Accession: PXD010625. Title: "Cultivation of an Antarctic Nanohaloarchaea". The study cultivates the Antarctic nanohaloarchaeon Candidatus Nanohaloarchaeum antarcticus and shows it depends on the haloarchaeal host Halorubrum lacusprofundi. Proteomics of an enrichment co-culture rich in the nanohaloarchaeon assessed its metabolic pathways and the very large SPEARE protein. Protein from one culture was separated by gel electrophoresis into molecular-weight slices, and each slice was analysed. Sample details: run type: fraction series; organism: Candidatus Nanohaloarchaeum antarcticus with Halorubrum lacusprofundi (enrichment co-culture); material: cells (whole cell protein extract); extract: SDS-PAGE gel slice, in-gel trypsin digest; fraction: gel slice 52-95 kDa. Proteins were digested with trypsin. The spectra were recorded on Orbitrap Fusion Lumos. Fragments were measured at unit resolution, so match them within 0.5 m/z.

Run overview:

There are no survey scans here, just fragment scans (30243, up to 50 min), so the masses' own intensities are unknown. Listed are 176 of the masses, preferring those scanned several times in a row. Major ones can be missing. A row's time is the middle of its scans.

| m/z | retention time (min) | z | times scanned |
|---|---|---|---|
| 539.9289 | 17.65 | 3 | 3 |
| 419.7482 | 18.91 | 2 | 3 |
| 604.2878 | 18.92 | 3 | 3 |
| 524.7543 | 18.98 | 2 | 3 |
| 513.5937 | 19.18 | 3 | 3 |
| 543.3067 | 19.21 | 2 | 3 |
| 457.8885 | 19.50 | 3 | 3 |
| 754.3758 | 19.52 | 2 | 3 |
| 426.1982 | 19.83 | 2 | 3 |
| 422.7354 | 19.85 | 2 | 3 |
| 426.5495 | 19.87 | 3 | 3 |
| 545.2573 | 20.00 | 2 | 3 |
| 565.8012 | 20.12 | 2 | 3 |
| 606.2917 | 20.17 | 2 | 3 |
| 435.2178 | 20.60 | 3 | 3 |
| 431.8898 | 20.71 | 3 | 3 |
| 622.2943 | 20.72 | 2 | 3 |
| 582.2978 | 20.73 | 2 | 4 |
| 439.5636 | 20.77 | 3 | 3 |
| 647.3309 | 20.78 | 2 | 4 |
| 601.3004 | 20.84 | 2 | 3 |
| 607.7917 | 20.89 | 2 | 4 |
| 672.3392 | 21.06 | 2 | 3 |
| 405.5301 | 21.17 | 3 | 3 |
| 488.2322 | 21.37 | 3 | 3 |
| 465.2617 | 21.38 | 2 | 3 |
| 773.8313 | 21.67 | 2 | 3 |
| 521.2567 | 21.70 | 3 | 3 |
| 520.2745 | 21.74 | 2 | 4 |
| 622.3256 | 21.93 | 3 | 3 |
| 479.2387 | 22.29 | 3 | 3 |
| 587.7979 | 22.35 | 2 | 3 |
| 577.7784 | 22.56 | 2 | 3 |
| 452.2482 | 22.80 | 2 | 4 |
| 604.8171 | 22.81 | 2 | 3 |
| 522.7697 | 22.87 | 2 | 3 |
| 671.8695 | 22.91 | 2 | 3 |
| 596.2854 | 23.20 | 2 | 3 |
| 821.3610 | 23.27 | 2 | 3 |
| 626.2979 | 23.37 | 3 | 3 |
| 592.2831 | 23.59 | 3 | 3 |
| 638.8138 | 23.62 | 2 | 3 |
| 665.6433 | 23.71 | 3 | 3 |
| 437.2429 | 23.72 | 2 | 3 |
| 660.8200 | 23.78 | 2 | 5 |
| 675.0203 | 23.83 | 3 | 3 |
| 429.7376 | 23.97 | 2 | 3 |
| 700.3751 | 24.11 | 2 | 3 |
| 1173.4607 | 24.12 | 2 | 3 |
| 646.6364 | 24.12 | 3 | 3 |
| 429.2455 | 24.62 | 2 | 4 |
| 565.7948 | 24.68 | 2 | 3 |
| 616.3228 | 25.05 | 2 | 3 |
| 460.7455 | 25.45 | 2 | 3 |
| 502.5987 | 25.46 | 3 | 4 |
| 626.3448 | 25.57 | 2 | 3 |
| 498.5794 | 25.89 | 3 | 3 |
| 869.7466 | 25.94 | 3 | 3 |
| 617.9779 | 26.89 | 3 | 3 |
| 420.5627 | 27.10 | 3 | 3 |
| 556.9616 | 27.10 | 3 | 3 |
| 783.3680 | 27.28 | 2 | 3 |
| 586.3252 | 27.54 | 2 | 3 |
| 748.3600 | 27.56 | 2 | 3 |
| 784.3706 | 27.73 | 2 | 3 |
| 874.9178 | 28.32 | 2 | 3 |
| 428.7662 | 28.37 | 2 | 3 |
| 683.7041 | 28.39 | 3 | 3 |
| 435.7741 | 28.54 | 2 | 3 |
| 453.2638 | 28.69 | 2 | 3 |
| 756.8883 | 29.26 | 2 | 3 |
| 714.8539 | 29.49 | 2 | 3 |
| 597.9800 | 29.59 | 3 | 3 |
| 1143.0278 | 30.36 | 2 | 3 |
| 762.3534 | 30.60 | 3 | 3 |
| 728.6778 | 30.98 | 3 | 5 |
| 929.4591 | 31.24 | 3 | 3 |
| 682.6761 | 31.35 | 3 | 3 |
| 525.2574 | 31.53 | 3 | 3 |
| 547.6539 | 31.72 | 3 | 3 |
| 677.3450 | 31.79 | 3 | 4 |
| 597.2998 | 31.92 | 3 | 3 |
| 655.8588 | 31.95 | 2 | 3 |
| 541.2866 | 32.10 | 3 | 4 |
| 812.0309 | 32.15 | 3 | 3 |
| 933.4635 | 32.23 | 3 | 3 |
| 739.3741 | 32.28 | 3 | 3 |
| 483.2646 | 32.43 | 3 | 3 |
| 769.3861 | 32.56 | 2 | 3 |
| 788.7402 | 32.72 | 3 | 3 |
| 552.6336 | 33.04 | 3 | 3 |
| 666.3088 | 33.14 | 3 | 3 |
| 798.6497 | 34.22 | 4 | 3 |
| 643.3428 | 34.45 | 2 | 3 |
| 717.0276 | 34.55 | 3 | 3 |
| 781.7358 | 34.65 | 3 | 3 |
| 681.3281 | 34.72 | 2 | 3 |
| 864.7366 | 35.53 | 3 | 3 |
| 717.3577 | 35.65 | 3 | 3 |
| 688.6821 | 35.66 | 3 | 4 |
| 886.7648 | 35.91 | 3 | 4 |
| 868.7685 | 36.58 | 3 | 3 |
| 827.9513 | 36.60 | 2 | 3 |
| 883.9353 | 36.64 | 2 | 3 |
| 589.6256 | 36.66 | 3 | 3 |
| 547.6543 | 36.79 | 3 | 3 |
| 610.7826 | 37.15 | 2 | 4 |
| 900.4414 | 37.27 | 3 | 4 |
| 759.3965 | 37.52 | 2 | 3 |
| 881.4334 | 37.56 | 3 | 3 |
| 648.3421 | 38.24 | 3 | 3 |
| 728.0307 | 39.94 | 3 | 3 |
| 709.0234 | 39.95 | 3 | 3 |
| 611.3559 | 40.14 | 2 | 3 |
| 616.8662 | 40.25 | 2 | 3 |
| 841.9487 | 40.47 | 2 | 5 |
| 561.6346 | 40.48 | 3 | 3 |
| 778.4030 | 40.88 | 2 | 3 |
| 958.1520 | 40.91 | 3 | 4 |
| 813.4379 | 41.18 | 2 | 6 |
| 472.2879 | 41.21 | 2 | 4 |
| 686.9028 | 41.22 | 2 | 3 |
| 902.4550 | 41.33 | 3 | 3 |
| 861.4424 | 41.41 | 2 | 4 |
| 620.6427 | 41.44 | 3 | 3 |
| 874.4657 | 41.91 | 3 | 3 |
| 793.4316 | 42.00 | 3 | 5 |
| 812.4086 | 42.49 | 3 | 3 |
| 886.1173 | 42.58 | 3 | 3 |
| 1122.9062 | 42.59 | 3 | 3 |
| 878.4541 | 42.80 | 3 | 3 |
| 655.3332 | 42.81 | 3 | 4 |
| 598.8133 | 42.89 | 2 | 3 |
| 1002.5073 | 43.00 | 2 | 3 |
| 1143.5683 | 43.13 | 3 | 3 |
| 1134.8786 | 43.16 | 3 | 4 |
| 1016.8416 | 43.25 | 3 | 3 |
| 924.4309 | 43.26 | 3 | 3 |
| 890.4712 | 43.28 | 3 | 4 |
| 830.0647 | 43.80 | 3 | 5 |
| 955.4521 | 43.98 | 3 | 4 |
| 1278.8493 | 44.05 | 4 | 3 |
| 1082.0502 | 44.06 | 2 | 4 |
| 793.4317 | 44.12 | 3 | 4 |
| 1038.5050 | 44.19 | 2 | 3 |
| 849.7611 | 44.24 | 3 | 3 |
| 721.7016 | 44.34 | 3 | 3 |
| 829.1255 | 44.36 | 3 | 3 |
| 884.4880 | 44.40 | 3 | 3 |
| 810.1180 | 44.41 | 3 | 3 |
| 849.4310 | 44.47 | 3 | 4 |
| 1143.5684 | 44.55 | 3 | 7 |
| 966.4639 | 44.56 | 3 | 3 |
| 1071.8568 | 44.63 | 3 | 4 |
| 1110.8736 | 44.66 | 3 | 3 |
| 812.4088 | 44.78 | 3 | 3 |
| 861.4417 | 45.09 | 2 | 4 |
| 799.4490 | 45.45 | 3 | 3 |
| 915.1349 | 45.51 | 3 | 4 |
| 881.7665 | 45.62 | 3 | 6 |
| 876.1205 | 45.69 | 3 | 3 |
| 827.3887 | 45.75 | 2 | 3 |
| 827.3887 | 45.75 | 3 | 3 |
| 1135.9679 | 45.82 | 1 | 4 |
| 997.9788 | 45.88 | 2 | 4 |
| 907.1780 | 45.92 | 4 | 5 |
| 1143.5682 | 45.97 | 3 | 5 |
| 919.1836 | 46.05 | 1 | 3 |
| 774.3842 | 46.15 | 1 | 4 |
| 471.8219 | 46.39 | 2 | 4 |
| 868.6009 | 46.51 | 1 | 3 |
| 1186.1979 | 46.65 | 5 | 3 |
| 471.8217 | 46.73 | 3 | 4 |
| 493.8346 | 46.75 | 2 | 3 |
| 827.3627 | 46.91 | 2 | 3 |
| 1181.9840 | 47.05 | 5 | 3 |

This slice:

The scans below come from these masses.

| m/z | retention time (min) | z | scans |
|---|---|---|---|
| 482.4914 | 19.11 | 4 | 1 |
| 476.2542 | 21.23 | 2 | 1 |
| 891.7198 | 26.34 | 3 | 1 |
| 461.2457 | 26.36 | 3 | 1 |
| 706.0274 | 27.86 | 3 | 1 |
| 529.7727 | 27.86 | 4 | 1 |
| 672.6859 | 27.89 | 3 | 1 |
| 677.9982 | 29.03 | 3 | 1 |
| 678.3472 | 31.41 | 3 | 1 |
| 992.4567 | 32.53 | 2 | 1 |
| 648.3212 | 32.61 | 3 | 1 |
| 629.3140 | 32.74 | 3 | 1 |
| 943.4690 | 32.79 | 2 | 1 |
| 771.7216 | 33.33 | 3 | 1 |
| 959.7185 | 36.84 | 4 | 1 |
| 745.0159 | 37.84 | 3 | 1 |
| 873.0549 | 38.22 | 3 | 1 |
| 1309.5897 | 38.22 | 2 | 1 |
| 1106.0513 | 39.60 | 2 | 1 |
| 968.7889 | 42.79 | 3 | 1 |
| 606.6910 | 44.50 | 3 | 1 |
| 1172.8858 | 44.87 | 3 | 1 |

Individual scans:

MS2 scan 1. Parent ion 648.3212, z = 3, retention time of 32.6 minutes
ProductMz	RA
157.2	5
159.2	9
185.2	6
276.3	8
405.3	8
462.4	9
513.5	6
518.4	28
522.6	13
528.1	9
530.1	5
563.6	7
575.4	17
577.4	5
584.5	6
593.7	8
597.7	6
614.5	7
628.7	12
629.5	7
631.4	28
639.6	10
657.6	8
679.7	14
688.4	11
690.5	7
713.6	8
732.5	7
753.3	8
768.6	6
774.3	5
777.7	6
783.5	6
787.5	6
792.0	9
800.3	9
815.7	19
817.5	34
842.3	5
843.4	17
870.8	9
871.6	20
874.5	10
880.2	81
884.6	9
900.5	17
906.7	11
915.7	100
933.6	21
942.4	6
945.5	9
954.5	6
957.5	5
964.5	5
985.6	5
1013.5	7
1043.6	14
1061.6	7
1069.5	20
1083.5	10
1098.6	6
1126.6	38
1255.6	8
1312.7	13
Peak labels: 159.2 Imm-W, 185.2 b2, 276.3 y2, 405.3 y3, 513.5 y8-H2O++, 518.4 y4, 522.6 y8++, 614.5 y5-NH3, 631.4 y5, 713.6 b11++, 815.7 y12++, 817.5 y6, 880.2 y13++, 900.5 b7, 906.7 y14-H2O++, 915.7 y14++, 1043.6 y8, 1126.6 b9, 1312.7 b10
Proposed sequence: IAEERD[Carbamidomethyl]EPEWLLETR (0.25); IAEE[Carbamidomethyl]RDEPEWLLETR (0.25); IAEERDE[Carbamidomethyl]PEWLLETR (0.15); IAE[Carbamidomethyl]ERDEPEWLLETR (0.05); another sequence or form (0.30)
Too few site-determining ions to place the modification firmly.

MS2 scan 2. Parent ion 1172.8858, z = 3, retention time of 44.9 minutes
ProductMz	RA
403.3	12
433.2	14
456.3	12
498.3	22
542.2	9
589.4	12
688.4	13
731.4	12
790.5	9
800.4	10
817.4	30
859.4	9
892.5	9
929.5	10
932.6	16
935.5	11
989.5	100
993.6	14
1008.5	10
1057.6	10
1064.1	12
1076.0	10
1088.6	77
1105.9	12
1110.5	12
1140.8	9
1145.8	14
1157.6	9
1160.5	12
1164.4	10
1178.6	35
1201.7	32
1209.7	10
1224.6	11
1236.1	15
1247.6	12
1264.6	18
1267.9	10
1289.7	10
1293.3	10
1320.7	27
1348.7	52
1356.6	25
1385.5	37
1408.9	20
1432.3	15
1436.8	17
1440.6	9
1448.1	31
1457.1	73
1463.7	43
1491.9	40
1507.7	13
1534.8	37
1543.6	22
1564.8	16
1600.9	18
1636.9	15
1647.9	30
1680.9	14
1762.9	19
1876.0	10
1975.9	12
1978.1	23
Peak labels: 403.3 y3, 433.2 b4, 589.4 y5, 688.4 y6, 800.4 y7-NH3, 817.4 y7, 859.4 b10-H2O, 929.5 y17-H2O++, 932.6 y8, 935.5 b20++, 989.5 y9, 1057.6 y19++, 1076.0 b23-H2O++, 1088.6 y10, 1201.7 y11, 1236.1 y23++, 1247.6 a14, 1264.6 b26++ or y24++, 1293.3 b27++, 1320.7 y25++, 1348.7 y12, 1356.6 y26++, 1457.1 y29++, 1463.7 y13, 1534.8 y14, 1647.9 y15, 1762.9 y16, 1876.0 y17
Proposed sequence: MDADTAGSGALGDLGAHTLDLADFLVGDEVGEIDR (0.98)

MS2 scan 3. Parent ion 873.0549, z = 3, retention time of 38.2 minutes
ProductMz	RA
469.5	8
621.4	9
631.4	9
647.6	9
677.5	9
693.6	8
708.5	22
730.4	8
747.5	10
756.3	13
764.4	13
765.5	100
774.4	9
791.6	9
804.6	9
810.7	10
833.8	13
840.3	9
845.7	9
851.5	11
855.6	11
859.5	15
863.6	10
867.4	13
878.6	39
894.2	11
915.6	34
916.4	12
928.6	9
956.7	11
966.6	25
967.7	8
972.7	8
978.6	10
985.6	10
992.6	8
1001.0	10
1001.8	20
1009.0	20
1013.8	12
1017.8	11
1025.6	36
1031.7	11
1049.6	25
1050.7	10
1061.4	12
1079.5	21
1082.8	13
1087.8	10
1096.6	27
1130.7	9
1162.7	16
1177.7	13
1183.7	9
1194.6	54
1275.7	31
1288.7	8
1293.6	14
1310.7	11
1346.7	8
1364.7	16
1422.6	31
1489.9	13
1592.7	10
Peak labels: 621.4 y5, 708.5 y6, 730.4 b7, 747.5 y7-H2O, 765.5 y7, 851.5 y15++, 859.5 b8, 867.4 precursor-H2O+++, 878.6 y8, 1025.6 y9, 1079.5 b10, 1096.6 y10, 1177.7 y11-H2O or b22-H2O++, 1194.6 b11, 1310.7 y12, 1422.6 b13, 1592.7 b15
Proposed sequence: VEPGDTMEGYDIDVAFLGSC[Carbamidomethyl]TNAR (0.99)

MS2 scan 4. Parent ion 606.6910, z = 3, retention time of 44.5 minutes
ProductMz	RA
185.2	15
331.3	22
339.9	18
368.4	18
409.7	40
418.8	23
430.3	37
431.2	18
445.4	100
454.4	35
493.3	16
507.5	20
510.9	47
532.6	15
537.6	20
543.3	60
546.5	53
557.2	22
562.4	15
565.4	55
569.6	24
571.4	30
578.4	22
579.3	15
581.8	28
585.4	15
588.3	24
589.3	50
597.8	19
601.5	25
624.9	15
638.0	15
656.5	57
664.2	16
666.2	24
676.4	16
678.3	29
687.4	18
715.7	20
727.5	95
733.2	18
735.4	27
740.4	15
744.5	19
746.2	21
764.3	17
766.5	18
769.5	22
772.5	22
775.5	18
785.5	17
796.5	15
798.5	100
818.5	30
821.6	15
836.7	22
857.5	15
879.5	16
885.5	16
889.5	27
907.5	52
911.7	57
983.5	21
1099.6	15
Peak labels: 331.3 y3, 339.9 b7++, 368.4 b8++, 409.7 b9-H2O++, 418.8 b9++, 430.3 y4, 445.4 b10-H2O++, 454.4 b10++, 510.9 b11++, 543.3 y5, 546.5 b12++, 565.4 b6, 581.8 b13++, 656.5 y6, 678.3 b7, 727.5 y7, 735.4 b8, 744.5 b16++, 798.5 y8, 818.5 b9-H2O, 907.5 b10, 911.7 y9
Proposed sequence: HADAAVLGTALAALIVGVR (0.99)

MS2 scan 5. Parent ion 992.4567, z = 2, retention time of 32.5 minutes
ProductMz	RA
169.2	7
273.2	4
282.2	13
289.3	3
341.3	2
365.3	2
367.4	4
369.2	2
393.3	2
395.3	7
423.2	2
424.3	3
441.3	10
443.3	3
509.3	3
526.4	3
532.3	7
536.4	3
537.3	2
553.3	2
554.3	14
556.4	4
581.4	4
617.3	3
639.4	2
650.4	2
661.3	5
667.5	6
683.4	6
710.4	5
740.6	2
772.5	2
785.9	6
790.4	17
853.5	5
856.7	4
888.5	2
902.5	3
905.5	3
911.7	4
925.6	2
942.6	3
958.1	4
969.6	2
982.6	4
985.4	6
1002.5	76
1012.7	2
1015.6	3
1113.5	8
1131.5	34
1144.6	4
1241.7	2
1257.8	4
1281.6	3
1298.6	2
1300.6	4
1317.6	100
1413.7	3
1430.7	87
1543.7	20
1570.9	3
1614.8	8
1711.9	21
Peak labels: 273.2 b3, 289.3 y2, 423.2 b5-H2O, 424.3 b5-NH3, 441.3 b5, 526.4 a6, 532.3 y5, 536.4 b6-H2O, 554.3 b6, 639.4 a7, 650.4 b7-NH3, 661.3 y6, 667.5 b7, 790.4 y7, 853.5 b8, 888.5 y8-NH3, 905.5 y8, 982.6 b9, 985.4 y9-NH3, 1002.5 y9, 1113.5 y10-H2O, 1131.5 y10, 1300.6 y11-NH3, 1317.6 y11, 1413.7 y12-NH3, 1430.7 y12, 1543.7 y13, 1614.8 y14, 1711.9 y15
Proposed sequence: SGQPAIIWEPDEEGGENR (0.99)

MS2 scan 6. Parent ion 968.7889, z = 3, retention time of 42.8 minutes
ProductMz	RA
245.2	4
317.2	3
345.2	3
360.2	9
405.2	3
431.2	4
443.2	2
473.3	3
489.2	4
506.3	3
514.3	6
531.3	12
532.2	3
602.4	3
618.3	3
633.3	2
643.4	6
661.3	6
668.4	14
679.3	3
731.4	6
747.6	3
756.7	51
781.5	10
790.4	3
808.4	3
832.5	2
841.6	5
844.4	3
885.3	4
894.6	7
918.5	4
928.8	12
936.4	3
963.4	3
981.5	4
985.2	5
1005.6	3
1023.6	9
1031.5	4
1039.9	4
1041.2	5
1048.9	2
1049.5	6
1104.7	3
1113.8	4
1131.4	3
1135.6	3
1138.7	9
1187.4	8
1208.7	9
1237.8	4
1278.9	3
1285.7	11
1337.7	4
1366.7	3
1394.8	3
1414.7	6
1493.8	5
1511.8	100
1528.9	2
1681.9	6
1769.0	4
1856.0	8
Peak labels: 245.2 b2, 360.2 b3, 431.2 b4, 531.3 y5, 643.4 y11++, 661.3 b6-H2O, 668.4 y6, 679.3 b6, 747.6 y13-H2O++, 756.7 y13++, 781.5 y7, 790.4 b7-H2O, 808.4 b7, 832.5 y15-H2O++, 841.6 y15++, 885.3 y16++, 894.6 y8, 928.8 y17++, 936.4 b8, 985.2 y18++, 1005.6 y9-H2O, 1023.6 y9, 1031.5 b9-H2O, 1049.5 b9, 1104.7 y20-H2O++, 1113.8 y20++, 1138.7 y10, 1237.8 y22++, 1285.7 y11, 1414.7 y12, 1493.8 y13-H2O, 1511.8 y13, 1681.9 y15, 1769.0 y16, 1856.0 y17
Proposed sequence: DEDATFEQISSGIPEFDELLHGGIER (0.99)

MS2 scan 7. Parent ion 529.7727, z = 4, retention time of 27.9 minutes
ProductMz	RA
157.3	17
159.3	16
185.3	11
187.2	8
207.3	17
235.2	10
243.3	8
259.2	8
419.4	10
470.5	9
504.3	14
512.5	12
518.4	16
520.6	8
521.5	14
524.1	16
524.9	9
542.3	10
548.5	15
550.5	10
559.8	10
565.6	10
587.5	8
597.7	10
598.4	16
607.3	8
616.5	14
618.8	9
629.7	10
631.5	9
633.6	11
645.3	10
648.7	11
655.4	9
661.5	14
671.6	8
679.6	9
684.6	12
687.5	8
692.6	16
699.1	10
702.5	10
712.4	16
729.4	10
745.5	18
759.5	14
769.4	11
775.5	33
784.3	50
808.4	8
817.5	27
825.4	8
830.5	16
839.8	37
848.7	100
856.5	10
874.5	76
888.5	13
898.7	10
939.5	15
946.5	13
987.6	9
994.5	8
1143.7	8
Peak labels: 207.3 a2, 235.2 b2, 419.4 y4, 504.3 y14+++, 548.5 y5, 550.5 b5, 565.6 b11++, 607.3 b6, 661.5 y6, 671.6 b13++, 775.5 y7, 784.3 y15++, 808.4 a8, 839.8 y16-H2O++, 848.7 y16++, 888.5 y8, 987.6 y9, 1143.7 y11
Proposed sequence: YASVEGDNHGVVLNLESGKK (0.99)

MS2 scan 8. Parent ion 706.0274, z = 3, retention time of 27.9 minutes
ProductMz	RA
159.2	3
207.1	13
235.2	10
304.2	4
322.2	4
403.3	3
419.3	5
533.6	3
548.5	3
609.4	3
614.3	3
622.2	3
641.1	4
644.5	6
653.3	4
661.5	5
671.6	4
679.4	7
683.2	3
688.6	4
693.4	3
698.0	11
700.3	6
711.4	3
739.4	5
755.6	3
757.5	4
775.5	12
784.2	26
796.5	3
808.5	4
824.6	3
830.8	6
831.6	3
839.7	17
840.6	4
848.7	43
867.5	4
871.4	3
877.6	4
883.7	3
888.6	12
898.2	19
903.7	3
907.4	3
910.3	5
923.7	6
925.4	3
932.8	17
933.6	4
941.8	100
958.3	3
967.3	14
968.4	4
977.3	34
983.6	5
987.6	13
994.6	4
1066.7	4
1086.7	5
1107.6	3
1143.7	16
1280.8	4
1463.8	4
Same neutral mass as scan 7, in a different charge state and at about the same time. Recurring here: scan 7's y5, y6, y7, y8, y9, y11, y15++ and y16++.
Peak labels: 207.1 a2, 235.2 b2, 322.2 b3, 403.3 b4-H2O, 419.3 y4, 548.5 y5, 641.1 y12++, 661.5 y6, 671.6 b13++, 698.0 y13++, 755.6 y14++, 757.5 y7-H2O, 775.5 y7, 784.2 y15++, 839.7 y16-H2O++, 848.7 y16++, 888.6 y8, 898.2 y17++, 932.8 y18-H2O++, 941.8 y18++, 977.3 y19++, 987.6 y9, 1086.7 y10, 1143.7 y11, 1280.8 y12
Proposed sequence: YASVEGDNHGVVLNLESGKK (0.99)

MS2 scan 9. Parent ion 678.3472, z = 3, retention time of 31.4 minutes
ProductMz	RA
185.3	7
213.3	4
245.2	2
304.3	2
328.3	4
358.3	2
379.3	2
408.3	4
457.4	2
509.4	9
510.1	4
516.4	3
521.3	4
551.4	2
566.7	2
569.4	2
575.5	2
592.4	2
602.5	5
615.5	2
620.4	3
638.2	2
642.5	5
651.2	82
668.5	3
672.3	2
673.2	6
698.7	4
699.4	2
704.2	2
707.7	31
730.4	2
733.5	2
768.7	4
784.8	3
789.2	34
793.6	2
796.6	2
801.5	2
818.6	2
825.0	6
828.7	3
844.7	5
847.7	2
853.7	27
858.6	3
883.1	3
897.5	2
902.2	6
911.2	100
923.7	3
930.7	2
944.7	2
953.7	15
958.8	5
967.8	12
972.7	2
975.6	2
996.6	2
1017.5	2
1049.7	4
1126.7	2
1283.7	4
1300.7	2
Peak labels: 185.3 a2, 213.3 b2, 245.2 y2-NH3, 328.3 b3, 457.4 b4, 615.5 b12++, 620.4 b5, 651.2 y13++, 707.7 y14++, 733.5 b6, 789.2 y15++, 853.7 y16++, 858.6 y8-NH3, 911.2 y17++, 967.8 y18++, 1017.5 y10, 1300.7 y13
Proposed sequence: VLDEYLPADAAASDRLASR (0.99)

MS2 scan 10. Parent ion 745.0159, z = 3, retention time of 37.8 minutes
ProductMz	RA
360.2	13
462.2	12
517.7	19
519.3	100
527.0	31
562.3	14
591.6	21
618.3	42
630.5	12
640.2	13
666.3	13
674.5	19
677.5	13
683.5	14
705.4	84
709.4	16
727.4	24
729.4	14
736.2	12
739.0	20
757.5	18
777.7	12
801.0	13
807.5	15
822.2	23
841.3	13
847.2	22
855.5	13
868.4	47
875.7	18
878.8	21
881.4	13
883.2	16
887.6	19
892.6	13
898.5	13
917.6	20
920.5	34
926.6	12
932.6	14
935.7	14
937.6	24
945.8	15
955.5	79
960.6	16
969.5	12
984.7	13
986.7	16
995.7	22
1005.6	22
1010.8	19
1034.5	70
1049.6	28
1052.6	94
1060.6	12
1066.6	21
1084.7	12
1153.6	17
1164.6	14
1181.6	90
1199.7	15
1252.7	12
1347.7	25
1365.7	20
Peak labels: 360.2 b3, 462.2 y4, 519.3 y5, 527.0 y10++, 591.6 b9++ or y11-H2O++, 618.3 y6, 674.5 b11-H2O++ or y17+++, 683.5 b11++, 705.4 y7, 729.4 a6, 757.5 b6, 807.5 y14++, 868.4 y8, 920.5 b7, 937.6 y16++, 955.5 y9, 1034.5 b8, 1052.6 y10, 1181.6 b9, 1199.7 y11, 1347.7 b11-H2O, 1365.7 b11
Proposed sequence: DPFLFHYNFPSYSVGETGR (0.99)

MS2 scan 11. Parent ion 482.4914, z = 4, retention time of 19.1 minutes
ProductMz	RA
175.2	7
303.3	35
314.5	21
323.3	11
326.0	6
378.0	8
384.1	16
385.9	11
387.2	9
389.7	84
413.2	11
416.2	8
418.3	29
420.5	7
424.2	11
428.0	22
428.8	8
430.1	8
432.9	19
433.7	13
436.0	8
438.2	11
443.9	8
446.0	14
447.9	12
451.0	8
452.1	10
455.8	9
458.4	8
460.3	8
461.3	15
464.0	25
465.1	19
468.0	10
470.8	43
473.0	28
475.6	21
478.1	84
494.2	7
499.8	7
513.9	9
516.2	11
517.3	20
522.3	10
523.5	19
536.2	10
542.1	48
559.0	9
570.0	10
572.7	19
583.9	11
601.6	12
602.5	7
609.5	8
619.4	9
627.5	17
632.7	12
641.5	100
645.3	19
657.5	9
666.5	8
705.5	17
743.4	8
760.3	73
Peak labels: 175.2 y1, 641.5 y11++, 645.3 y5, 743.4 y6-NH3, 760.3 y6
Proposed sequence: TRC[Carbamidomethyl]PMVIPPDDLEVER (0.55); another sequence or form (0.45)

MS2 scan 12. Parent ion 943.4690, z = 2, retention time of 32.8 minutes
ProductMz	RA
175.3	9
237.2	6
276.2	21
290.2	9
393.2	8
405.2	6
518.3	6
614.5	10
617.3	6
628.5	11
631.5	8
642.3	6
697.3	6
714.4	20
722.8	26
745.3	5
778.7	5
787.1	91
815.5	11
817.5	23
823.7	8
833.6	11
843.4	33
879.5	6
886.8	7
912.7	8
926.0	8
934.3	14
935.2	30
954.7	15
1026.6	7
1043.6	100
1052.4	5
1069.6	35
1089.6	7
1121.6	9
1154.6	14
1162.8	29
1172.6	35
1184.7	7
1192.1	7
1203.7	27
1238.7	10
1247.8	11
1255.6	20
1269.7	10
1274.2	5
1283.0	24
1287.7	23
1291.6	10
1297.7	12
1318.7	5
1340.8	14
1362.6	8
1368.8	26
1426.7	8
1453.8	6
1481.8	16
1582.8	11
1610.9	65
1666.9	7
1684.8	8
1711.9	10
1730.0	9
Peak labels: 175.3 y1, 276.2 y2, 405.2 y3, 518.3 y4, 614.5 y5-NH3, 628.5 b10++, 631.5 y5, 697.3 b6-NH3, 714.4 b6, 722.8 y11++, 787.1 y12++, 815.5 a7, 817.5 y6, 843.4 b7, 934.3 precursor-H2O++, 1026.6 y8-NH3, 1043.6 y8, 1069.6 b9, 1154.6 y9-H2O, 1172.6 y9, 1238.7 b10-NH3, 1255.6 b10, 1269.7 y10-H2O, 1287.7 y10, 1368.8 b11, 1426.7 y11-NH3, 1453.8 a12, 1481.8 b12, 1582.8 a13, 1610.9 b13, 1684.8 y13-NH3, 1711.9 b14
Proposed sequence: IAEERDEPEWLLETR (0.99)

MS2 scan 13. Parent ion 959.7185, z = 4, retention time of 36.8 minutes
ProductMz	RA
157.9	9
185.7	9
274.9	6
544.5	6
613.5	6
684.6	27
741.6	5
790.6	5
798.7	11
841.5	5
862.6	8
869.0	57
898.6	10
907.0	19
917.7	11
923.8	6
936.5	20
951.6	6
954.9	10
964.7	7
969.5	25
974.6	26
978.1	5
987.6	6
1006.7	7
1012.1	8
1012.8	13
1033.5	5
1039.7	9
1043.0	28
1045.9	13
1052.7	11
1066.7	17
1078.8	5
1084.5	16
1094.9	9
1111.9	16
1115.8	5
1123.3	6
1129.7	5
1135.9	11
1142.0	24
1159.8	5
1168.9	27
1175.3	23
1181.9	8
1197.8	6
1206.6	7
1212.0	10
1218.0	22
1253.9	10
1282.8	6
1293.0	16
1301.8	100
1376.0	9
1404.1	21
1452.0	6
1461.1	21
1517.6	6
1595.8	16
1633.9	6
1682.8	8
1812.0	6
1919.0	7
Peak labels: 157.9 b3++ or y1-NH3, 613.5 y5, 684.6 y6, 798.7 y14++, 898.6 y8, 907.0 y16++, 936.5 y26+++, 951.6 y9-H2O, 954.9 b19++, 964.7 y17++, 969.5 y9, 1012.8 b20++, 1033.5 y19-H2O++, 1043.0 y19++, 1084.5 y10, 1111.9 b22-H2O++, 1175.3 y33+++, 1197.8 y11, 1206.6 a12, 1218.0 y22++ or y34+++, 1301.8 y24++, 1404.1 y26++, 1517.6 y28++, 1595.8 y14, 1682.8 y31++
Proposed sequence: ALETGDDTLNGFPAVNHGVDGC[Carbamidomethyl]RQ[Deamidated]LIDAVDAPIEVR (0.90)

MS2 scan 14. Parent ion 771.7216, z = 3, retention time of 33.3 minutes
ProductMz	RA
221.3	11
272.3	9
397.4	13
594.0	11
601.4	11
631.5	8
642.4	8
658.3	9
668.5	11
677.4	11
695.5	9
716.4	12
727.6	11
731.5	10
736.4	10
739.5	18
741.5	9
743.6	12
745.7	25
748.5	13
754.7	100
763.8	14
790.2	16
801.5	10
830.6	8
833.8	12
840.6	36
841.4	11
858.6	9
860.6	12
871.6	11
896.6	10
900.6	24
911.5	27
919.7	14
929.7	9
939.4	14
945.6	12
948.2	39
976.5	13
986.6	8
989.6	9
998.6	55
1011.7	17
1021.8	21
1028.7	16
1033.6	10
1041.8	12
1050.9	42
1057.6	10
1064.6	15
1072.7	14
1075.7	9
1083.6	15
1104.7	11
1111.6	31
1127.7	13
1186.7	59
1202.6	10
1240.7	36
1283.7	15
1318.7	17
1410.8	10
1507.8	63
Peak labels: 272.3 b3, 658.3 b14++, 668.5 y5 or y12-H2O++, 677.4 y12++, 739.5 y6, 745.7 y14-H2O++, 754.7 y14++, 790.2 y15++, 833.8 y16++, 840.6 y7, 841.4 y7 isotope, 871.6 b19-H2O++, 911.5 y8, 919.7 y18++, 948.2 y19++, 998.6 y9, 1021.8 y20++, 1111.6 y10, 1202.6 b13, 1240.7 y11, 1410.8 y13, 1507.8 y14
Proposed sequence: AVTFGGDSAPGLEISATANEIHR (0.99)

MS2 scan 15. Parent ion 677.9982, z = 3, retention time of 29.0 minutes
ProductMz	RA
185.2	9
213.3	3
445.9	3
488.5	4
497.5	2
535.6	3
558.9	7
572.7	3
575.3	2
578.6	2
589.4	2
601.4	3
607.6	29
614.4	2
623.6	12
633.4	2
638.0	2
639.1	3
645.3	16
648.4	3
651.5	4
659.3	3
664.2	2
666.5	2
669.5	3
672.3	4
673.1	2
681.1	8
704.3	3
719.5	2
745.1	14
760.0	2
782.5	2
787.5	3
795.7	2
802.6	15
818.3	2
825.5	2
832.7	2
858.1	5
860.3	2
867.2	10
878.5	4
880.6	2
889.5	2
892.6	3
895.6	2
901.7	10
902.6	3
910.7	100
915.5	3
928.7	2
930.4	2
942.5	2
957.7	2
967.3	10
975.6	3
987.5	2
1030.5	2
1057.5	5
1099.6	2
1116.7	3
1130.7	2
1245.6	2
Peak labels: 185.2 a2, 213.3 b2, 445.9 y6++, 558.9 y8++, 607.6 y14+++, 623.6 y9++, 645.3 y15+++, 681.1 y10++, 704.3 y5, 745.1 y11++, 802.6 y12++, 867.2 y13++, 901.7 y14-H2O++, 910.7 y14++, 967.3 y15++, 1116.7 y8, 1245.6 y9
Proposed sequence: VISEDKDEPEWMLERR (0.99)

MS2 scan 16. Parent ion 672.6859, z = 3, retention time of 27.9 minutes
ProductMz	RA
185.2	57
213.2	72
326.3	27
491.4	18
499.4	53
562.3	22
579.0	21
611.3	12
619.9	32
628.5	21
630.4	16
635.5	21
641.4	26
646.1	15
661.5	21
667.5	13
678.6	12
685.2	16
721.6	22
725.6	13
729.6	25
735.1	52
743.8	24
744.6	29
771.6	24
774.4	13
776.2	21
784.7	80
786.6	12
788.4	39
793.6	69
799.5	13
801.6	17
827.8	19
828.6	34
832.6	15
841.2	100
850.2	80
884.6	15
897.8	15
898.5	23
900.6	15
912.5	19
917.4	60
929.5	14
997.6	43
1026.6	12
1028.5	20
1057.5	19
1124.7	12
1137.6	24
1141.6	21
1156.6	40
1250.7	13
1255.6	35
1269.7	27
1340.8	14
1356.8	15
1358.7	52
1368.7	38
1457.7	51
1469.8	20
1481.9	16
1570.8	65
Peak labels: no ion series assigned
Proposed sequence: no reliable match

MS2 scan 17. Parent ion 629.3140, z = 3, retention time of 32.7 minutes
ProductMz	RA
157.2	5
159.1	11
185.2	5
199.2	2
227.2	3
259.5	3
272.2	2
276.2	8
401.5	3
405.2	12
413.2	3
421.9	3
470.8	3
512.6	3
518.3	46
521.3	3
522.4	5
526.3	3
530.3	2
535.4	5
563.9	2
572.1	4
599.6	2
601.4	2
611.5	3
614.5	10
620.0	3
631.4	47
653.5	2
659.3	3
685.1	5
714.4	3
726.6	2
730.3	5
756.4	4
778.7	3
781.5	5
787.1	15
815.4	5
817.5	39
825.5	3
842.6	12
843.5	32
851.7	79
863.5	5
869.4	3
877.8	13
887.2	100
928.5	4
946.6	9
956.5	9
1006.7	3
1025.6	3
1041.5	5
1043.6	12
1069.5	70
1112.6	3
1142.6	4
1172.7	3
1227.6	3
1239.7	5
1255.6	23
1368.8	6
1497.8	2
The same neutral mass as scan 12, at another charge and at about the same time. Recurring here: that scan's y2, y3, y4, y5, y6, y8, y9 and y12++.
Peak labels: 159.1 Imm-W, 185.2 b2, 276.2 y2, 405.2 y3, 470.8 b8++, 518.3 y4, 522.4 y8++, 526.3 b9-H2O++, 535.4 b9++, 614.5 y5-NH3, 631.4 y5, 685.1 b11++, 714.4 b6, 787.1 y12++, 817.5 y6, 825.5 b7-H2O, 842.6 y13-H2O++, 843.5 b7, 851.7 y13++, 877.8 y14-H2O++, 887.2 y14++, 928.5 y7-H2O, 946.6 y7, 1025.6 y8-H2O, 1043.6 y8, 1069.5 b9, 1172.7 y9, 1255.6 b10, 1368.8 b11
Proposed sequence: IAEERDEPEWLLETR (0.99)

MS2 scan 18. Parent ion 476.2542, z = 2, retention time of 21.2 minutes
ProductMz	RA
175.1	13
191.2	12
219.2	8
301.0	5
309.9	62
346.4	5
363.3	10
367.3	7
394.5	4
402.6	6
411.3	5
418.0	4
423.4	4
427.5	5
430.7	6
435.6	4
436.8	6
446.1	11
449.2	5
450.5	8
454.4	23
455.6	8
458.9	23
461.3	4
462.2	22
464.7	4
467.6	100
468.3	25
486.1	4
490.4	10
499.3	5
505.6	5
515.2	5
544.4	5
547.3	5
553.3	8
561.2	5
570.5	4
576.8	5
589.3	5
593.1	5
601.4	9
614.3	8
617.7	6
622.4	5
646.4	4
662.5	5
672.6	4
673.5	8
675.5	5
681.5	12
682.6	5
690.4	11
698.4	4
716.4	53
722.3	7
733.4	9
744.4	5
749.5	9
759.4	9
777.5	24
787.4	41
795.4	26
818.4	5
Peak labels: 175.1 y1, 191.2 a2, 219.2 b2, 309.9 y5++, 363.3 y3, 462.2 y4 or a4, 467.6 precursor-H2O++, 490.4 b4, 589.3 b5, 601.4 y5-NH3, 673.5 b6-NH3, 690.4 b6, 716.4 y6-NH3, 733.4 y6, 749.5 a7, 759.4 b7-H2O, 777.5 b7, 787.4 y7-NH3
Proposed sequence: FADRVTSR (0.95)

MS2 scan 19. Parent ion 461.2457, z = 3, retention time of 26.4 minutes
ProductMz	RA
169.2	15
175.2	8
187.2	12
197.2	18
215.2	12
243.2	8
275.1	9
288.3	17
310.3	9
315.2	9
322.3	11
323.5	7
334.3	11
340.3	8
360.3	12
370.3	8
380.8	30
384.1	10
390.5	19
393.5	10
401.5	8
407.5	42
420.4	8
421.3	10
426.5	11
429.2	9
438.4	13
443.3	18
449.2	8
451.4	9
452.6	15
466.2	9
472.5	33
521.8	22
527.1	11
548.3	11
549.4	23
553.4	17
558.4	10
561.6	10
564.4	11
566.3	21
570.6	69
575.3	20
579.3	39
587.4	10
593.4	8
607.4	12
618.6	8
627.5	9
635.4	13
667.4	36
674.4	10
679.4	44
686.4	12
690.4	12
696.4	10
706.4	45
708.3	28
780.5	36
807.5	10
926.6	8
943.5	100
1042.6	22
Peak labels: 175.2 y1, 215.2 a3, 243.2 b3, 334.3 y5++, 340.3 b4, 472.5 y7++, 521.8 y8++, 553.4 y4, 570.6 y9++, 627.5 y10++, 667.4 y5, 780.5 y6, 926.6 y7-NH3, 943.5 y7, 1042.6 y8
Proposed sequence: GANPVYLNYSKR (0.99)

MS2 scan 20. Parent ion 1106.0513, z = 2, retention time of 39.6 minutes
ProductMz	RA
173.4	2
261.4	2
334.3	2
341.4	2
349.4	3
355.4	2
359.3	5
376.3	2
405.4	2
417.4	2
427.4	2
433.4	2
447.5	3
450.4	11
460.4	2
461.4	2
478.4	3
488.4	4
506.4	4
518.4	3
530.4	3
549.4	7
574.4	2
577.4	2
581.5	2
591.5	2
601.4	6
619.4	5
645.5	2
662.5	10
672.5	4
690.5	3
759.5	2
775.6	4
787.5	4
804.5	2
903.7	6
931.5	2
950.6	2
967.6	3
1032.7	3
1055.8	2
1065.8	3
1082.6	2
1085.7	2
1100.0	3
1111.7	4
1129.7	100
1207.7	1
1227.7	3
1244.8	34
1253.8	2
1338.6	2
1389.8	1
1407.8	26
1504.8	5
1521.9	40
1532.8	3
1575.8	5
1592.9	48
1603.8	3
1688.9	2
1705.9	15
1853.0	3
Peak labels: 349.4 y3, 359.3 b4, 450.4 y4, 478.4 a5, 488.4 b5-H2O, 506.4 b5, 549.4 y5, 601.4 b6-H2O, 619.4 b6, 662.5 y6, 672.5 b7-H2O, 690.5 b7, 775.6 y7, 787.5 b8-NH3, 804.5 b8, 903.7 y8, 950.6 b9-NH3, 967.6 b9, 1032.7 y9, 1082.6 b10, 1111.7 y10-H2O, 1129.7 y10, 1227.7 y11-NH3, 1244.8 y11, 1389.8 y12-H2O, 1407.8 y12, 1504.8 y13-NH3, 1521.9 y13, 1532.8 b14-NH3, 1575.8 y14-NH3, 1592.9 y14, 1705.9 y15, 1853.0 y16
Proposed sequence: TAADFLANYDPEQILVTSSR (0.99)

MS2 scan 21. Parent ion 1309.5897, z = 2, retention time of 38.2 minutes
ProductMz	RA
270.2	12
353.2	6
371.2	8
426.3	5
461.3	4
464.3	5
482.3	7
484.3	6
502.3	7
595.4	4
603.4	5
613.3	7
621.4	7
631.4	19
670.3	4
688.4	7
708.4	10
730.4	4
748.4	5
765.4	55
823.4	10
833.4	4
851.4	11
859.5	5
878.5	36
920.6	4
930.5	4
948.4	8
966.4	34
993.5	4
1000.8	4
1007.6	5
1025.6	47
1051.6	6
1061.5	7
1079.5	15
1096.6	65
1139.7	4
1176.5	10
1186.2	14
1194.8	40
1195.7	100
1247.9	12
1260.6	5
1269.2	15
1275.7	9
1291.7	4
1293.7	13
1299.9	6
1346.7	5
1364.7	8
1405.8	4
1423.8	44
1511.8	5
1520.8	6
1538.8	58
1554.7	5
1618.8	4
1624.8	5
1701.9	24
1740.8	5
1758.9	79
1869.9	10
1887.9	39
Peak labels: 461.3 y4, 603.4 y5-H2O, 621.4 y5, 708.4 y6, 730.4 b7, 748.4 y7-NH3, 765.4 y7, 851.4 y15++, 859.5 b8, 878.5 y8, 1007.6 y9-H2O, 1025.6 y9, 1061.5 b10-H2O, 1079.5 b10, 1096.6 y10, 1176.5 b11-H2O, 1186.2 y22-H2O++, 1195.7 y11, 1293.7 y12-NH3, 1405.8 y13-H2O, 1423.8 y13, 1520.8 y14-H2O, 1538.8 y14, 1701.9 y15, 1740.8 y16-H2O, 1758.9 y16, 1869.9 y17-H2O, 1887.9 y17
Proposed sequence: VEPGDTMEGYDIDVAFLGSC[Carbamidomethyl]TNAR via the M+1 peak (0.90)

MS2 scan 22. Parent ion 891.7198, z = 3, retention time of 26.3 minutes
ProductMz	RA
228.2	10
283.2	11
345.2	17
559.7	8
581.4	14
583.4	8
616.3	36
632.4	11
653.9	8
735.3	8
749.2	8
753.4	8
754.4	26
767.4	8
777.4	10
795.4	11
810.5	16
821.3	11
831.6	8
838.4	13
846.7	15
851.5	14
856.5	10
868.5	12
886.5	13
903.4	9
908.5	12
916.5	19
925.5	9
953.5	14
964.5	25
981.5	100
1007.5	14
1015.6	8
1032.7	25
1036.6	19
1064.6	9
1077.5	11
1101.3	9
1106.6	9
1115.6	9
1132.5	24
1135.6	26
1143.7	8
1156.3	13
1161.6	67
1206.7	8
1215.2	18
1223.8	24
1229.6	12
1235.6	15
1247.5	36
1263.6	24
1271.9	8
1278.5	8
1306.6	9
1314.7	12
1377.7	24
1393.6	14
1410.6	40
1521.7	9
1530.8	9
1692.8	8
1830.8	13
Peak labels: 228.2 b2, 345.2 y3, 616.3 y6, 632.4 b12++, 735.3 y7-H2O, 753.4 y7, 777.4 b21+++, 810.5 b7, 916.5 y8, 953.5 a9, 964.5 b9-NH3, 981.5 b9, 1132.5 y10, 1135.6 b11, 1156.3 b21-H2O++, 1223.8 y22++, 1229.6 y11-H2O, 1247.5 y11, 1263.6 b12, 1410.6 y12, 1521.7 y13-NH3, 1692.8 y15
Proposed sequence: INPDRVDGNPGQYDTDYHPSSPDN (0.99)

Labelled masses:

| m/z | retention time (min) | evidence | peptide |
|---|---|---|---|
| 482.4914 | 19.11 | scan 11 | TRC[Carbamidomethyl]PMVIPPDDLEVER (uncertain) |
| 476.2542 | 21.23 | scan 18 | FADRVTSR |
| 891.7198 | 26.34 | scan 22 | INPDRVDGNPGQYDTDYHPSSPDN |
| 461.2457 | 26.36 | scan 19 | GANPVYLNYSKR |
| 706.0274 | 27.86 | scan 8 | YASVEGDNHGVVLNLESGKK |
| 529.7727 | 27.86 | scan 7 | YASVEGDNHGVVLNLESGKK |
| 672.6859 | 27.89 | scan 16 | unknown |
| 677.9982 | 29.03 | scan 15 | VISEDKDEPEWMLERR |
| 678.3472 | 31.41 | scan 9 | VLDEYLPADAAASDRLASR |
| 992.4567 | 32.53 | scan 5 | SGQPAIIWEPDEEGGENR |
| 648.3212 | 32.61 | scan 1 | IAEERD[Carbamidomethyl]EPEWLLETR (only a guess) |
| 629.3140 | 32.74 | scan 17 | IAEERDEPEWLLETR |
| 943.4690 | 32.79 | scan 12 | IAEERDEPEWLLETR |
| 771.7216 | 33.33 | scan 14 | AVTFGGDSAPGLEISATANEIHR |
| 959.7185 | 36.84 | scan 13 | ALETGDDTLNGFPAVNHGVDGC[Carbamidomethyl]RQ[Deamidated]LIDAVDAPIEVR |
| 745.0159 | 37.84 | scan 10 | DPFLFHYNFPSYSVGETGR |
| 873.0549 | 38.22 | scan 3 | VEPGDTMEGYDIDVAFLGSC[Carbamidomethyl]TNAR |
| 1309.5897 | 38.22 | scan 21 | VEPGDTMEGYDIDVAFLGSC[Carbamidomethyl]TNAR via the M+1 peak |
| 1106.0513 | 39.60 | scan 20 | TAADFLANYDPEQILVTSSR |
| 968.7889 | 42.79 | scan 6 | DEDATFEQISSGIPEFDELLHGGIER |
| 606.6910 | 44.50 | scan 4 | HADAAVLGTALAALIVGVR |
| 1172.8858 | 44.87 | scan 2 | MDADTAGSGALGDLGAHTLDLADFLVGDEVGEIDR |